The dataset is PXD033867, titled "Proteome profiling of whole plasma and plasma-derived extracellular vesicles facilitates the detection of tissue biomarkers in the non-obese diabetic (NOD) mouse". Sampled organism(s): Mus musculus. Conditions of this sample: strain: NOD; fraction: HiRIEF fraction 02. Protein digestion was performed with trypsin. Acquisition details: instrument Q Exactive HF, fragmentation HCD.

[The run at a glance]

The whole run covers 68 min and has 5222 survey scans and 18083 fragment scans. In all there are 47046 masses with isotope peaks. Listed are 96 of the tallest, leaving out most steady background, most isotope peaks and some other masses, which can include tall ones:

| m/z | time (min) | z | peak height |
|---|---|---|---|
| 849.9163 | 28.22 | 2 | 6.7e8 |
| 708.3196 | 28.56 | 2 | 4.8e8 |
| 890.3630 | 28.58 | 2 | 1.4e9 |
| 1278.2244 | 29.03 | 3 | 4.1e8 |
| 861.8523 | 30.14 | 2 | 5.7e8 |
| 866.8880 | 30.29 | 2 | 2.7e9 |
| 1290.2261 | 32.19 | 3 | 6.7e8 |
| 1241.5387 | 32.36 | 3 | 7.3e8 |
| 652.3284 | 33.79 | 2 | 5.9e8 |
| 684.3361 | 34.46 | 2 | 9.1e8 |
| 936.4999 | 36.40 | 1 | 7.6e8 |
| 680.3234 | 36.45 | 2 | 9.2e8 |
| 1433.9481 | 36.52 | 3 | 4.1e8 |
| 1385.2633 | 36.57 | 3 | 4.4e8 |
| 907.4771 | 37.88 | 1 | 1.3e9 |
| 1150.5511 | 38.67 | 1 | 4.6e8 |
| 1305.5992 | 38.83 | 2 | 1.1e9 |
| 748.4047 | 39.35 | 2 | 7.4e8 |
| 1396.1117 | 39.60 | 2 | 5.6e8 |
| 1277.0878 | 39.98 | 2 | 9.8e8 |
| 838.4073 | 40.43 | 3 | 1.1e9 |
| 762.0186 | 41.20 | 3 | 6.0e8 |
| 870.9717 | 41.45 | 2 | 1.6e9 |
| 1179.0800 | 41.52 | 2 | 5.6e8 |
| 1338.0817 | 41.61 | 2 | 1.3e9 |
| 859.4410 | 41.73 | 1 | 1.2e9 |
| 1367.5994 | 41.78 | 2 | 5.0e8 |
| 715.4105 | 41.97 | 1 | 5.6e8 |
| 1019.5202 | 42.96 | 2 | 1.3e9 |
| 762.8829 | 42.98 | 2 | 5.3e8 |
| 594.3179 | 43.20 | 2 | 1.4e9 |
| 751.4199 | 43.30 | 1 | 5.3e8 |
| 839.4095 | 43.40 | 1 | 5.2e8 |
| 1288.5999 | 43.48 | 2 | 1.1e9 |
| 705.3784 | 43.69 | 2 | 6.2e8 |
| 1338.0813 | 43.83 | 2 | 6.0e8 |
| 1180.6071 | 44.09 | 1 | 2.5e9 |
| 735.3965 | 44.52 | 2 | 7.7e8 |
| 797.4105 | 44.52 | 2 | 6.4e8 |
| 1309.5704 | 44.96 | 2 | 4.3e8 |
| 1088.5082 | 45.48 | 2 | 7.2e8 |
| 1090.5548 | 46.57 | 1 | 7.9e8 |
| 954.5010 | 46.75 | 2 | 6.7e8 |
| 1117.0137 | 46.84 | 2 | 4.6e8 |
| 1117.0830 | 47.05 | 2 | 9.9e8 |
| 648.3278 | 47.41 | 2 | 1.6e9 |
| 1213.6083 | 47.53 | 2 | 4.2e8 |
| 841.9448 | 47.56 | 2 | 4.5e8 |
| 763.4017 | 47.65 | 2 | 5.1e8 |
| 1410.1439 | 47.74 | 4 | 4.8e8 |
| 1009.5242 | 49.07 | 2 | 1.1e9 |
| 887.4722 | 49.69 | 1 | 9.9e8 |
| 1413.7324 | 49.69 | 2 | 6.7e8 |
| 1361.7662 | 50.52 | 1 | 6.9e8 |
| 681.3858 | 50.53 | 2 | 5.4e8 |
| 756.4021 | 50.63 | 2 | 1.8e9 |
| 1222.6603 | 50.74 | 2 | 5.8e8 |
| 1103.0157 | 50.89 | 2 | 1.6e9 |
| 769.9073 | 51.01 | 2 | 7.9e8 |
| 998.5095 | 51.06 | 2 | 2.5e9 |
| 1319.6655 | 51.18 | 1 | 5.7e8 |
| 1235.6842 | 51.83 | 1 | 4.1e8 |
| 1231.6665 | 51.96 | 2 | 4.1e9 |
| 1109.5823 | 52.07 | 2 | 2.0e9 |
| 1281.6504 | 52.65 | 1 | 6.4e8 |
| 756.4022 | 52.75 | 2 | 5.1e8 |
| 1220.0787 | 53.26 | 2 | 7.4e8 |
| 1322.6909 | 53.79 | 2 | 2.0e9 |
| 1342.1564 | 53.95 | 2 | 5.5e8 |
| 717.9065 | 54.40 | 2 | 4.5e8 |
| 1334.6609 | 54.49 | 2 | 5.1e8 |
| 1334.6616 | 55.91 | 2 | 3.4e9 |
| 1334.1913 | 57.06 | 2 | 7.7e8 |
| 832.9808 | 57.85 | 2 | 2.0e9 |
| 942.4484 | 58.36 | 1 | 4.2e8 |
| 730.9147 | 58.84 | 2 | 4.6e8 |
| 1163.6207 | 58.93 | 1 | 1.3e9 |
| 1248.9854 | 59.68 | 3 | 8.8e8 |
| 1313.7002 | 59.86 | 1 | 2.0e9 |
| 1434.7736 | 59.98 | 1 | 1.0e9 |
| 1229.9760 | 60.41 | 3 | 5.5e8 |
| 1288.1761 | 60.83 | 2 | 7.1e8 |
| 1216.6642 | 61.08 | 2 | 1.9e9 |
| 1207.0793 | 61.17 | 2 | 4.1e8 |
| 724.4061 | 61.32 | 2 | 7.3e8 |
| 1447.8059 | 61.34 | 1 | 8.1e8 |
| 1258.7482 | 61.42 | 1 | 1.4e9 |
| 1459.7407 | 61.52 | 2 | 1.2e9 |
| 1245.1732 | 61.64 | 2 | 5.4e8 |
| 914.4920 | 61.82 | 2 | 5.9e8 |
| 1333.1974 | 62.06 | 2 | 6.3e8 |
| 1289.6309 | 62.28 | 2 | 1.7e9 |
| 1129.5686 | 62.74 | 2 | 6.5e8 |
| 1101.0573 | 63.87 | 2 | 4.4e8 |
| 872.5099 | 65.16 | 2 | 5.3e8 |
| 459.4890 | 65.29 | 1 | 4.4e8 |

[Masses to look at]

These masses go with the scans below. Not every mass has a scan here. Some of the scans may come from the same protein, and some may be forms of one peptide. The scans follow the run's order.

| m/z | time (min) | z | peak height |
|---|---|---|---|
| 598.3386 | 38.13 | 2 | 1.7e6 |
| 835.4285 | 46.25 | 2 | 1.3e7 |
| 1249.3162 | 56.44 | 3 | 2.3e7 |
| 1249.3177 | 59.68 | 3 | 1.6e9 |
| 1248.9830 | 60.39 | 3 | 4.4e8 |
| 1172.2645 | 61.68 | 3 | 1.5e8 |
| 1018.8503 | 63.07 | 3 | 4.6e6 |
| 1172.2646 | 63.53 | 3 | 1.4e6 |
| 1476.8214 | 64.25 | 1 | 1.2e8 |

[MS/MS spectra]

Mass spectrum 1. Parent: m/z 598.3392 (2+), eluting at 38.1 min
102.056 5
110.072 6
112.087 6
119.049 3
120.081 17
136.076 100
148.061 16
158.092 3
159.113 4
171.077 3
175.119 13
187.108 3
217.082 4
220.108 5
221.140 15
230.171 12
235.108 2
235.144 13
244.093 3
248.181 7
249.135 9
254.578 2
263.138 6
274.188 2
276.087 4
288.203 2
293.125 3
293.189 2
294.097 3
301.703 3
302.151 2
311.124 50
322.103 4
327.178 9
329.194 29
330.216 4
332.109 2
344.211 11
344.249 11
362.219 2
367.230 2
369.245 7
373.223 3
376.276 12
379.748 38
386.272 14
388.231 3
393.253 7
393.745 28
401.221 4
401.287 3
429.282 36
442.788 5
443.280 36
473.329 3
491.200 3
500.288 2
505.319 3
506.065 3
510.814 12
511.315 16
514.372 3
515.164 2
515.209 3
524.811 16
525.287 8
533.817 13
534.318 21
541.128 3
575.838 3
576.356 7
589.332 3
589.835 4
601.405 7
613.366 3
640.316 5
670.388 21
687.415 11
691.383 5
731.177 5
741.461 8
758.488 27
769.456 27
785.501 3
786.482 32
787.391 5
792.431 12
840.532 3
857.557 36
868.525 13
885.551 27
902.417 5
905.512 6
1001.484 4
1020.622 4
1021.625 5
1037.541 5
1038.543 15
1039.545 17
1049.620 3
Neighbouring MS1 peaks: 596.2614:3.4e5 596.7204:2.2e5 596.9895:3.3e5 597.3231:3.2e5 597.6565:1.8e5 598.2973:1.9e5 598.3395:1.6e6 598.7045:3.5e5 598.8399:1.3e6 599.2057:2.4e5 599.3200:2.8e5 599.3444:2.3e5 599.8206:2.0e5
Marked peaks: y1 +E (148.061), y2 +Y (311.124), b1 +[TMT6plex]-R (386.272), b4 +PFG (687.415), b4²⁺ (344.211), b5 +V (786.482), b5²⁺ (393.745), b6 +V (885.551), b6²⁺ (443.280), b7²⁺ +Y (524.811), b3-NH3 (613.366), b4-NH3 (670.388), b5-NH3 (769.456), b6-NH3 (868.525), a5 (758.488), a6 (857.557), prec-H2O²⁺ (589.332), int(VY-CO) (235.144), int(VY) (263.138), int(PFG) (302.151), int(PFGV) (401.221), int(PFGVV) (500.288), Imm-E (102.056), Imm-R-NH3 (112.087), Imm-F (120.081), Imm-Y (136.076), intact tag (230.171), prec-H2O²⁺ iso1 (589.835)
Top hit: [TMT6plex]-RPFGVVYE, probability 95%

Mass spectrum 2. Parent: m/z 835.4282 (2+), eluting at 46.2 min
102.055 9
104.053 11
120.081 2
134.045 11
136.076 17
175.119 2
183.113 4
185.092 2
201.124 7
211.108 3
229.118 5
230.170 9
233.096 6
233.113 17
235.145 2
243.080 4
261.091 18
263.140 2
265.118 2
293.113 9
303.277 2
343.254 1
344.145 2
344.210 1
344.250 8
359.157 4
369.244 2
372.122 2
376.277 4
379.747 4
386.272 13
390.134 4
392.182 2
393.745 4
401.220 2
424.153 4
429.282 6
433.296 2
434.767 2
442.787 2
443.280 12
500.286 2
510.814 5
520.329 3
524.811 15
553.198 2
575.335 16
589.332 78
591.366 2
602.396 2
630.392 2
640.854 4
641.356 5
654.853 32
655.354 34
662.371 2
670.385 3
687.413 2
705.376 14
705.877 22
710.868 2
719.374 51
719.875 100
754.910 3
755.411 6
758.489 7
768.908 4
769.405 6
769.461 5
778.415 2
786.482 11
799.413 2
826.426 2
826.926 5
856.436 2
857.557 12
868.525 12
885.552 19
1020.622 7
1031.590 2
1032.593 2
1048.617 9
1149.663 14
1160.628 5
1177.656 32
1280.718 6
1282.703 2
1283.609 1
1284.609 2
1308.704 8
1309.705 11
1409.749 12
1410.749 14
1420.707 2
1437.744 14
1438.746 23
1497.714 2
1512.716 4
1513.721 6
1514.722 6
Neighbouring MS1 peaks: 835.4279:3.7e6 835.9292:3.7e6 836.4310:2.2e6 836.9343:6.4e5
Compared with scan 1, this peptide measures about 474.18 Da heavier. Recurring here: scan 1's b1, b4, b5, b6, b6²⁺ and b7²⁺.
Marked peaks: y1 +D (134.045), y2 +V (233.113), b1 +[TMT6plex]-R (386.272), b3 +PF (630.392), b4 +G (687.413), b5 +V (786.482), b6 +V (885.552), b6²⁺ (443.280), b7 +Y (1048.617), b7²⁺ (524.811), b8 +E (1177.656), b8²⁺ (589.332), b9 +M (1308.704), b9²⁺ (654.853), b10 +E (1437.744), b10²⁺ (719.374), b11²⁺ +V (768.908), y3-H2O (344.145), b4-NH3 (670.385), b5-NH3 (769.461), b6-NH3 (868.525), b6-NH3²⁺ (434.767), b7-NH3 (1031.590), b8-NH3 (1160.628), b10-NH3 (1420.707), b10-NH3²⁺ (710.868), a3 (602.396), a5 (758.489), a6 (857.557), a7 (1020.622), a8 (1149.663), a10 (1409.749), prec-H2O²⁺ (826.426), int(EV-CO) (201.124), int(EV-H2O) (211.108), int(EV) (229.118), int(EM-CO) (233.096), int(VY-CO) (235.145), int(EM-H2O) (243.080), int(EM) (261.091), int(VY) (263.140), int(YE-CO) (265.118), int(YE) (293.113), int(EME-H2O) (372.122), int(EME) (390.134), int(VYE) (392.182), int(PFGV) (401.220), int(YEM) (424.153), int(PFGVV) (500.286), int(YEME) (553.198), Imm-E (102.055), Imm-M (104.053), Imm-F (120.081), Imm-Y (136.076), intact tag (230.170), b9²⁺ iso1 (655.354), b11²⁺ iso1 (769.405), b7-NH3 iso1 (1032.593), b9 iso1 (1309.705), a10 iso1 (1410.749), b10 iso1 (1438.746)
Top hit: [TMT6plex]-RPFGVVYEMEVD, probability 99%

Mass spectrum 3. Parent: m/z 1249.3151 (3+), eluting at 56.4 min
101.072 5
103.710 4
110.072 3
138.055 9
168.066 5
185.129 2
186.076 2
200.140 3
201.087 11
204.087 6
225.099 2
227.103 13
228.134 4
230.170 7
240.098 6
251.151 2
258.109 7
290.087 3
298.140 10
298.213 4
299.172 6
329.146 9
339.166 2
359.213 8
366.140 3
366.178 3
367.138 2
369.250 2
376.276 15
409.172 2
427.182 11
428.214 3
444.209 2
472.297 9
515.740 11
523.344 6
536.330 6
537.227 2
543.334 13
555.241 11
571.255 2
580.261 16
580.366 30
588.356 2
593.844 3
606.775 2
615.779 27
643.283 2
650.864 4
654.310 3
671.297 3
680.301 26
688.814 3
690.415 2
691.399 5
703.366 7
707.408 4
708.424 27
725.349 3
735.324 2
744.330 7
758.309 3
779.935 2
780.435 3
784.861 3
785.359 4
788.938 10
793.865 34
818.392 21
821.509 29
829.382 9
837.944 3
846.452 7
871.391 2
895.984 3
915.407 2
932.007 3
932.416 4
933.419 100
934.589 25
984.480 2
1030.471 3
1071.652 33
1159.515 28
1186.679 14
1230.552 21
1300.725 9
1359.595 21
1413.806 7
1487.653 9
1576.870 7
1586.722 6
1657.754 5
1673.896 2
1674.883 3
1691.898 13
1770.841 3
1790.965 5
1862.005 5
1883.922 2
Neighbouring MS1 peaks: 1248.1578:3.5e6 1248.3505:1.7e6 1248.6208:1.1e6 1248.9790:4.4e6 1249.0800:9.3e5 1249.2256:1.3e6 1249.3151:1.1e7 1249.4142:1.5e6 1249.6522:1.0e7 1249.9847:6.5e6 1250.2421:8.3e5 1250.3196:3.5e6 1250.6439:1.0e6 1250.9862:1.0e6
Marked peaks: y1 +K[TMT6plex] (376.276), y2 +F (523.344), y3 +G (580.366), y4 +Q (708.424), y5 +L (821.509), y6 +L (934.589), y7 +H (1071.652), y7²⁺ (536.330), y8 +N[Deamidated] (1186.679), y8²⁺ (593.844), y9 +N (1300.725), y9²⁺ (650.864), y10 +L (1413.806), y10²⁺ (707.408), y11 +Y (1576.870), y11²⁺ (788.938), y12 +D (1691.898), y12²⁺ (846.452), y13 +V (1790.965), y13²⁺ (895.984), y14 +A (1862.005), b1 +[TMT6plex]-E (359.213), b2 +L (472.297), b3 +A (543.334), b4 +C[Carbamidomethyl] (703.366), b5 +D (818.392), b6 +D (933.419), b7 +P (1030.471), b8 +E (1159.515), b9 +A (1230.552), b10 +E (1359.595), b11 +Q (1487.653), b12 +V (1586.722), b13 +A (1657.754), b14 +L (1770.841), b15 +L (1883.922), y4-H2O (690.415), y4-NH3 (691.399), y12-H2O (1673.896), y12-NH3 (1674.883), y12-NH3²⁺ (837.944), b6-H2O (915.407), int(LA) (185.129), int(QV-CO) (200.140), int(EA) (201.087), int(PE) (227.103), int(QV) (228.134), int(EQ-H2O) (240.098), int(HL) (251.151), int(EQ) (258.109), int(PEA) (298.140), int(ALL) (298.213), int(QVA) (299.172), int(AEQ) (329.146), int(N[Deamidated]HL) (366.178), int(NN[Deamidated]H) (367.138), int(ALLA) (369.250), int(PEAE) (427.182), int(AEQV) (428.214), int(PEAEQ) (555.241), int(PEAEQV) (654.310), Imm-Q (101.072), Imm-H (110.072), intact tag (230.170)
Top hit: [TMT6plex]-ELAC[Carbamidomethyl]DDPEAEQVALLAVDYLNN[Deamidated]HLLQGFK[TMT6plex] as its M+1 isotope, probability 90%

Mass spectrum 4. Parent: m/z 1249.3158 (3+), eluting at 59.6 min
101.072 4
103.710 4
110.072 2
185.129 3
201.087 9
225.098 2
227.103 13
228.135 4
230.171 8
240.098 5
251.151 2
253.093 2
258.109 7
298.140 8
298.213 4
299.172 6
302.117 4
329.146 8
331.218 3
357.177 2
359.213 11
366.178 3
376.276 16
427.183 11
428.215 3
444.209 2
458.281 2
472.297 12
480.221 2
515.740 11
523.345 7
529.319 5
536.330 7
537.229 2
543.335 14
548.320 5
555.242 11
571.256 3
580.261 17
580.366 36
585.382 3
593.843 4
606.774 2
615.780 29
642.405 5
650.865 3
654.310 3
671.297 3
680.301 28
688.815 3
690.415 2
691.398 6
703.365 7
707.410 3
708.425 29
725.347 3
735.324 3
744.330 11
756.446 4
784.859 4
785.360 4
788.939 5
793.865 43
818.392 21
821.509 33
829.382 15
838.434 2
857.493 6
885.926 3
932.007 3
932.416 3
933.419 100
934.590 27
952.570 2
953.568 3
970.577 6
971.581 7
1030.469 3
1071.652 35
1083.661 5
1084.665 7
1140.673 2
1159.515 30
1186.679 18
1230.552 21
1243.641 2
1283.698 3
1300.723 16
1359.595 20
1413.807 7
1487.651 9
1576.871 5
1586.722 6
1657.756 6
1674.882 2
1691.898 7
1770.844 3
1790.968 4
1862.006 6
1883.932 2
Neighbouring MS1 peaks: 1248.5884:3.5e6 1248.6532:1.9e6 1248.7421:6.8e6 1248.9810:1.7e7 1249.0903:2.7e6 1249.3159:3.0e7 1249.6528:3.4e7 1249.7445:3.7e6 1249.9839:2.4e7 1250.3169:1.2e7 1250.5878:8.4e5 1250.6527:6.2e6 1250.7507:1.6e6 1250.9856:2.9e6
Marked peaks: y1 +K[TMT6plex] (376.276), y2 +F (523.345), y3 +G (580.366), y4 +Q (708.425), y5 +L (821.509), y6 +L (934.590), y7 +H (1071.652), y7²⁺ (536.330), y8 +N[Deamidated] (1186.679), y8²⁺ (593.843), y9 +N (1300.723), y9²⁺ (650.865), y10 +L (1413.807), y10²⁺ (707.410), y11 +Y (1576.871), y11²⁺ (788.939), y12 +D (1691.898), y13 +V (1790.968), y14 +A (1862.006), b1 +[TMT6plex]-E (359.213), b2 +L (472.297), b3 +A (543.335), b4 +C[Carbamidomethyl] (703.365), b5 +D (818.392), b6 +D (933.419), b7 +P (1030.469), b8 +E (1159.515), b9 +A (1230.552), b10 +E (1359.595), b11 +Q (1487.651), b12 +V (1586.722), b13 +A (1657.756), b14 +L (1770.844), b15 +L (1883.932), y4-H2O (690.415), y4-NH3 (691.398), y9-NH3 (1283.698), y12-NH3 (1674.882), a1 (331.218), int(LA) (185.129), int(EA) (201.087), int(N[Deamidated]H-CO) (225.098), int(PE) (227.103), int(QV) (228.135), int(EQ-H2O) (240.098), int(HL) (251.151), int(N[Deamidated]H) (253.093), int(EQ) (258.109), int(PEA) (298.140), int(ALL) (298.213), int(QVA) (299.172), int(AEQ) (329.146), int(EQV) (357.177), int(N[Deamidated]HL) (366.178), int(PEAE) (427.183), int(AEQV) (428.215), int(LNN[Deamidated]H) (480.221), int(PEAEQ) (555.242), int(PEAEQV) (654.310), Imm-Q (101.072), Imm-H (110.072), intact tag (230.171)
Top hit: [TMT6plex]-ELAC[Carbamidomethyl]DDPEAEQVALLAVDYLNN[Deamidated]HLLQGFK[TMT6plex] as its M+1 isotope, probability 90%

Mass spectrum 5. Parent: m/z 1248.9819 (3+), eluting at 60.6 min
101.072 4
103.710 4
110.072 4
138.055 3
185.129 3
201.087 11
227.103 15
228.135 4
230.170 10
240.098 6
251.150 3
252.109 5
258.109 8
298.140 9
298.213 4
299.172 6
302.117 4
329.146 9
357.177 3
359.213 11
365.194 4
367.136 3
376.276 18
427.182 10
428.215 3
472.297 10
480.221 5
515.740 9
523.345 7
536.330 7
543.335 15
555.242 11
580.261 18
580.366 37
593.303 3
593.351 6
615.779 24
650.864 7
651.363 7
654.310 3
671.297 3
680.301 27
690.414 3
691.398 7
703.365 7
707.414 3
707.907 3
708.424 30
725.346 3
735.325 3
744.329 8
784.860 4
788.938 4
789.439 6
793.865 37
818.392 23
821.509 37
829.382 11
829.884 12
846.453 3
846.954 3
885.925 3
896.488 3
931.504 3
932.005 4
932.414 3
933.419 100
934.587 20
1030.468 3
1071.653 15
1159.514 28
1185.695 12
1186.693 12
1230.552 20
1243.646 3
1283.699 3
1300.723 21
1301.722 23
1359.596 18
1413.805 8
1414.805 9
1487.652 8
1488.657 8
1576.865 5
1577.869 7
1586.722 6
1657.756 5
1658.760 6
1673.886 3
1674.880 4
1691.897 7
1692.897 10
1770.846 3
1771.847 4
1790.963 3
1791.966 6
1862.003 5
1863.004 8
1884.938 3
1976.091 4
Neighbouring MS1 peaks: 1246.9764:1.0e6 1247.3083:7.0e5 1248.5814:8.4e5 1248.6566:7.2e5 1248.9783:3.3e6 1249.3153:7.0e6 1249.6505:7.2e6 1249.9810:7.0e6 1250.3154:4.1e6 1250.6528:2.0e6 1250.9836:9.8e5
Marked peaks: y1 +K[TMT6plex] (376.276), y2 +F (523.345), y3 +G (580.366), y4 +Q (708.424), y5 +L (821.509), y6 +L (934.587), y7 +H (1071.653), y7²⁺ (536.330), y8 +N (1185.695), y8²⁺ (593.351), y9 +N[Deamidated] (1300.723), y9²⁺ (650.864), y10 +L (1413.805), y10²⁺ (707.414), y11 +Y (1576.865), y11²⁺ (788.938), y12 +D (1691.897), y12²⁺ (846.453), y13 +V (1790.963), y14 +A (1862.003), y14²⁺ (931.504), b1 +[TMT6plex]-E (359.213), b2 +L (472.297), b3 +A (543.335), b4 +C[Carbamidomethyl] (703.365), b5 +D (818.392), b6 +D (933.419), b7 +P (1030.468), b8 +E (1159.514), b9 +A (1230.552), b10 +E (1359.596), b11 +Q (1487.652), b12 +V (1586.722), b13 +A (1657.756), b14 +L (1770.846), y4-H2O (690.414), y4-NH3 (691.398), y9-NH3 (1283.699), y12-H2O (1673.886), y12-NH3 (1674.880), int(LA) (185.129), int(EA) (201.087), int(PE) (227.103), int(QV) (228.135), int(EQ-H2O) (240.098), int(HL) (251.150), int(NH) (252.109), int(EQ) (258.109), int(PEA) (298.140), int(ALL) (298.213), int(QVA) (299.172), int(AEQ) (329.146), int(EQV) (357.177), int(NHL) (365.194), int(N[Deamidated]NH) (367.136), int(PEAE) (427.182), int(AEQV) (428.215), int(LN[Deamidated]NH) (480.221), int(PEAEQ) (555.242), int(PEAEQV) (654.310), Imm-Q (101.072), Imm-H (110.072), intact tag (230.170), y9²⁺ iso1 (651.363), y11²⁺ iso1 (789.439), y12²⁺ iso1 (846.954), y14²⁺ iso1 (932.005), y8 iso1 (1186.693), y9 iso1 (1301.722), y10 iso1 (1414.805), b11 iso1 (1488.657), y11 iso1 (1577.869), b13 iso1 (1658.760), y12 iso1 (1692.897), b14 iso1 (1771.847), y13 iso1 (1791.966), y14 iso1 (1863.004)
Top hit: [TMT6plex]-ELAC[Carbamidomethyl]DDPEAEQVALLAVDYLN[Deamidated]NHLLQGFK[TMT6plex], probability 90% or [TMT6plex]-ELAC[Carbamidomethyl]DDPEAEQVALLAVDYLNN[Deamidated]HLLQGFK[TMT6plex], probability 5%
Too few site-determining ions to place the modification firmly.

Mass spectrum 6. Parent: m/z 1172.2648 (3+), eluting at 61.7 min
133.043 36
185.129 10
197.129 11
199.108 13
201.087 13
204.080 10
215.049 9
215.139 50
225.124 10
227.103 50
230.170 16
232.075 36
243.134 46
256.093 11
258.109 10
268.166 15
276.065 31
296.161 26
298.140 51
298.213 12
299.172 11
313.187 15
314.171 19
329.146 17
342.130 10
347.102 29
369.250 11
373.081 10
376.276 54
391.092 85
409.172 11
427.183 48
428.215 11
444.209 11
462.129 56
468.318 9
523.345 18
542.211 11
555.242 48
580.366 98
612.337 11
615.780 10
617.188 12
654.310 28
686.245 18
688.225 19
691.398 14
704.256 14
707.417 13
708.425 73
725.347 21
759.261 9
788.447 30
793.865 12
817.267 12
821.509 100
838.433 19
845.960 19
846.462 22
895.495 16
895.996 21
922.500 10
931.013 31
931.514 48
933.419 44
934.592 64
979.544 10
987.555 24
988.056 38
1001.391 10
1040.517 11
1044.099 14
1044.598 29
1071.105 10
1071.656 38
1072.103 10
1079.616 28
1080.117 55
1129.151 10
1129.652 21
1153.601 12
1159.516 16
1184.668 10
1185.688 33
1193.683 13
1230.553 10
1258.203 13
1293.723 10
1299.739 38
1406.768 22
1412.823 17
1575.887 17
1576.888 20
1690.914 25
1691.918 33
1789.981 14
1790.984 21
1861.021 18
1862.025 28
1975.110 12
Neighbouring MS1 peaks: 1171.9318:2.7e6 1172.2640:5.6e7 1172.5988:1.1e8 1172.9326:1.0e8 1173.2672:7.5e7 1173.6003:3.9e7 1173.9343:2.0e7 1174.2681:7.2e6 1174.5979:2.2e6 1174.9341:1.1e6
Compared with scan 5, this peptide measures about 230.15 Da lighter. Recurring here: that scan's y1, y2, y3, y4, y5, y6, y7 and y8.
Marked peaks: y1 +K[TMT6plex] (376.276), y2 +F (523.345), y3 +G (580.366), y4 +Q (708.425), y5 +L (821.509), y6 +L (934.592), y7 +H (1071.656), y8 +N (1185.688), y9 +N (1299.739), y10 +L (1412.823), y11 +Y (1575.887), y11²⁺ (788.447), y12 +D (1690.914), y12²⁺ (845.960), y13 +V (1789.981), y13²⁺ (895.495), y14 +A (1861.021), y14²⁺ (931.013), y15²⁺ +L (987.555), y16²⁺ +L (1044.099), y17²⁺ +A (1079.616), y18²⁺ +V (1129.151), b2 +EL (243.134), b3 +A (314.171), b6 +C[Carbamidomethyl]DD (704.256), b9 +PEA (1001.391), y4-NH3 (691.398), y14-NH3²⁺ (922.500), y17-NH3²⁺ (1071.105), y19-NH3²⁺ (1184.668), b2-H2O (225.124), b3-H2O (296.161), b6-H2O (686.245), a2 (215.139), int(LA) (185.129), int(PE-CO) (199.108), int(EA) (201.087), int(AC[Carbamidomethyl]-CO) (204.080), int(PE) (227.103), int(AC[Carbamidomethyl]) (232.075), int(EQ) (258.109), int(C[Carbamidomethyl]D) (276.065), int(PEA) (298.140), int(ALL) (298.213), int(QVA) (299.172), int(AEQ) (329.146), int(DPE) (342.130), int(AC[Carbamidomethyl]D) (347.102), int(ALLA) (369.250), int(C[Carbamidomethyl]DD) (391.092), int(PEAE) (427.183), int(AEQV) (428.215), int(AC[Carbamidomethyl]DD) (462.129), int(PEAEQ) (555.242), int(PEAEQV) (654.310), Imm-C(cam) (133.043), intact tag (230.170), y12²⁺ iso1 (846.462), y13²⁺ iso1 (895.996), y14²⁺ iso1 (931.514), y15²⁺ iso1 (988.056), y16²⁺ iso1 (1044.598), y17²⁺ iso1 (1080.117), y18²⁺ iso1 (1129.652), y11 iso1 (1576.888), y12 iso1 (1691.918), y13 iso1 (1790.984), y14 iso1 (1862.025)
Top hit: ELAC[Carbamidomethyl]DDPEAEQVALLAVDYLNNHLLQGFK[TMT6plex], probability 99%

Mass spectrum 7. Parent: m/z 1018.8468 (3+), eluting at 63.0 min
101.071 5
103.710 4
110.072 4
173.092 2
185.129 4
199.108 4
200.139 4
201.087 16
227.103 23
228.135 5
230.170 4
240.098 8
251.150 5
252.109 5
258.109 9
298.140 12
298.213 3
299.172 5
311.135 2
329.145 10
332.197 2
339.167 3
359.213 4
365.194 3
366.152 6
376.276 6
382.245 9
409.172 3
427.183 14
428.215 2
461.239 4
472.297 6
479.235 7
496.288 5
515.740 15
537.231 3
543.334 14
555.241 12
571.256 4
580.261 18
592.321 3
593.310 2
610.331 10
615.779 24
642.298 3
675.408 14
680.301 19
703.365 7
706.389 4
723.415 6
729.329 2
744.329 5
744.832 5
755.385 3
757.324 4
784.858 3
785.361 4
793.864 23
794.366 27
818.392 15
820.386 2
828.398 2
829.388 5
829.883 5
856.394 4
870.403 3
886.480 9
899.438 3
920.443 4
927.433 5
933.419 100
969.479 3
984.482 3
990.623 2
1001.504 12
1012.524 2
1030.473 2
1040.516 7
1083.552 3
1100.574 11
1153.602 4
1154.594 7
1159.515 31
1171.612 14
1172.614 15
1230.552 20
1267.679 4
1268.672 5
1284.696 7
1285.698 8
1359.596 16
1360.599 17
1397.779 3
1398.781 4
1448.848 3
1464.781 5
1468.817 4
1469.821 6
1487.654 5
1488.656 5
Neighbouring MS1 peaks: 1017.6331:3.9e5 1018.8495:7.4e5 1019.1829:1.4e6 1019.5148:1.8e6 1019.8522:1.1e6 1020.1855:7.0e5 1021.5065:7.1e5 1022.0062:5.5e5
Relative to scan 5, the neutral mass is about 690.41 Da lighter. Recurring here: that scan's b4, b5, b6, b7, b8, b9, b10 and b11. Moved by the same mass: scan 5's y9 to 610.331 (y5 here), y10 to 723.415 (y6 here), y11 to 886.480 (y7 here), y12 to 1001.504 (y8 here), y13 to 1100.574 (y9 here).
Marked peaks: y3 +HLL (382.245), y4 +N (496.288), y5 +N (610.331), y6 +L (723.415), y7 +Y (886.480), y8 +D (1001.504), y9 +V (1100.574), y10 +A (1171.612), y11 +L (1284.696), y12 +L (1397.779), y13 +A (1468.817), b1 +[TMT6plex]-E (359.213), b2 +L (472.297), b3 +A (543.334), b4 +C[Carbamidomethyl] (703.365), b5 +D (818.392), b6 +D (933.419), b7 +P (1030.473), b8 +E (1159.515), b9 +A (1230.552), b10 +E (1359.596), b11 +Q (1487.654), y5-NH3 (593.310), y6-NH3 (706.389), y8-NH3 (984.482), y9-NH3 (1083.552), y10-H2O (1153.602), y10-NH3 (1154.594), y11-NH3 (1267.679), int(EA-CO) (173.092), int(LA) (185.129), int(PE-CO) (199.108), int(QV-CO) (200.139), int(EA) (201.087), int(PE) (227.103), int(QV) (228.135), int(EQ-H2O) (240.098), int(HL) (251.150), int(NH) (252.109), int(EQ) (258.109), int(PEA) (298.140), int(ALL) (298.213), int(QVA) (299.172), int(AEQ-H2O) (311.135), int(AEQ) (329.145), int(NHL) (365.194), int(NNH) (366.152), int(PEAE) (427.183), int(AEQV) (428.215), int(LNNH) (479.235), int(PEAEQ) (555.241), Imm-Q (101.071), Imm-H (110.072), intact tag (230.170), y10 iso1 (1172.614), y11-NH3 iso1 (1268.672), y11 iso1 (1285.698), b10 iso1 (1360.599), y12 iso1 (1398.781), y13 iso1 (1469.821), b11 iso1 (1488.656)
Top hit: [TMT6plex]-ELAC[Carbamidomethyl]DDPEAEQVALLAVDYLNNHLL, probability 99%

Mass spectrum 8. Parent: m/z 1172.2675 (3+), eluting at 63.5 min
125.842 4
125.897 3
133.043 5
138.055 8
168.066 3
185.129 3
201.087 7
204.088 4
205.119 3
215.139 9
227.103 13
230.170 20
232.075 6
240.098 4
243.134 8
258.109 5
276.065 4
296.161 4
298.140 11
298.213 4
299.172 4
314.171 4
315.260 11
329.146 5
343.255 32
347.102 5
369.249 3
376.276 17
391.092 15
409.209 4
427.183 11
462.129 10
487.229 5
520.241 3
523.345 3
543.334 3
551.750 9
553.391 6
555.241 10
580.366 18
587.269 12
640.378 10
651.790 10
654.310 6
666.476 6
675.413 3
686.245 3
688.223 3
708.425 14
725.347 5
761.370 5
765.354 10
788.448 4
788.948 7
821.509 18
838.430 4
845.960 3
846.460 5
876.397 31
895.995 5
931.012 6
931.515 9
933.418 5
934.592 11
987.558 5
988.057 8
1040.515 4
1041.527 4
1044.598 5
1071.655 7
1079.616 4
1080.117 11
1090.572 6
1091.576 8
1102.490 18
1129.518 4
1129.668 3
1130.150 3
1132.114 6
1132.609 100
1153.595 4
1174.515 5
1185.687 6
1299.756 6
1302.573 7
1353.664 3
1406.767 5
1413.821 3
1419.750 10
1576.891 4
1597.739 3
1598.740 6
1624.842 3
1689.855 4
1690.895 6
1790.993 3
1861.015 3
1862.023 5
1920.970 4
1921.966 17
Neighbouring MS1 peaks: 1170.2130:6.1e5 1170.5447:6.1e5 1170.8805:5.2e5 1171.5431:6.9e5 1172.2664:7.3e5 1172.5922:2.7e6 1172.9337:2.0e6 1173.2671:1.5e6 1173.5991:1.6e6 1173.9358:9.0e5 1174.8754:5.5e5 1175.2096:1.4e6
Same precursor as scan 6, but 2 min later. Recurring here: scan 6's y7, y8, y11²⁺, y12²⁺, y14, y14²⁺, y15²⁺ and y17²⁺.
Marked peaks: y1 +K[TMT6plex] (376.276), y2 +F (523.345), y3 +G (580.366), y4 +Q (708.425), y5 +L (821.509), y6 +L (934.592), y7 +H (1071.655), y8 +N (1185.687), y11²⁺ +YLN (788.448), y12²⁺ +D (845.960), y14 +AV (1861.015), y14²⁺ (931.012), y15²⁺ +L (987.558), y17²⁺ +AL (1079.616), b2 +EL (243.134), b3 +A (314.171), b3-H2O (296.161), b6-H2O (686.245), a2 (215.139), Imm-C(cam) (133.043), intact tag (230.170), y11²⁺ iso1 (788.948), y12²⁺ iso1 (846.460), y14²⁺ iso1 (931.515), y15²⁺ iso1 (988.057), y17²⁺ iso1 (1080.117), y14 iso1 (1862.023)
Top hit: ELAC[Carbamidomethyl]DDPEAEQVALLAVDYLNNHLLQGFK[TMT6plex], probability 99%

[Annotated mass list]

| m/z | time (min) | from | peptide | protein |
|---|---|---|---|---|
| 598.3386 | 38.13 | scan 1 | [TMT6plex]-RPFGVVYE | Ahsg |
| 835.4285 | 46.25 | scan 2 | [TMT6plex]-RPFGVVYEMEVD | Ahsg |
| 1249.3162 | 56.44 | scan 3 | [TMT6plex]-ELAC[Carbamidomethyl]DDPEAEQVALLAVDYLNN[Deamidated]HLLQGFK[TMT6plex] as its M+1 isotope | Ahsg |
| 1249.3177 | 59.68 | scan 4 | [TMT6plex]-ELAC[Carbamidomethyl]DDPEAEQVALLAVDYLNN[Deamidated]HLLQGFK[TMT6plex] as its M+1 isotope | Ahsg |
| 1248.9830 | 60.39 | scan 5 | [TMT6plex]-ELAC[Carbamidomethyl]DDPEAEQVALLAVDYLN[Deamidated]NHLLQGFK[TMT6plex] (site uncertain) | Ahsg |
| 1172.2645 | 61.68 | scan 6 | ELAC[Carbamidomethyl]DDPEAEQVALLAVDYLNNHLLQGFK[TMT6plex] | Ahsg |
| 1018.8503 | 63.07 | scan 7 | [TMT6plex]-ELAC[Carbamidomethyl]DDPEAEQVALLAVDYLNNHLL | Ahsg |
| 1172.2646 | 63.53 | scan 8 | ELAC[Carbamidomethyl]DDPEAEQVALLAVDYLNNHLLQGFK[TMT6plex] | Ahsg |
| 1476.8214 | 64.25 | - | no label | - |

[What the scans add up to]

- Scans 1, 2, 3, 4, 5, 6, 7 and 8: 4 peptides of Alpha-2-HS-glycoprotein (Ahsg, P29699). These scans cover residues 29-57 and 72-83 of its 345 residues.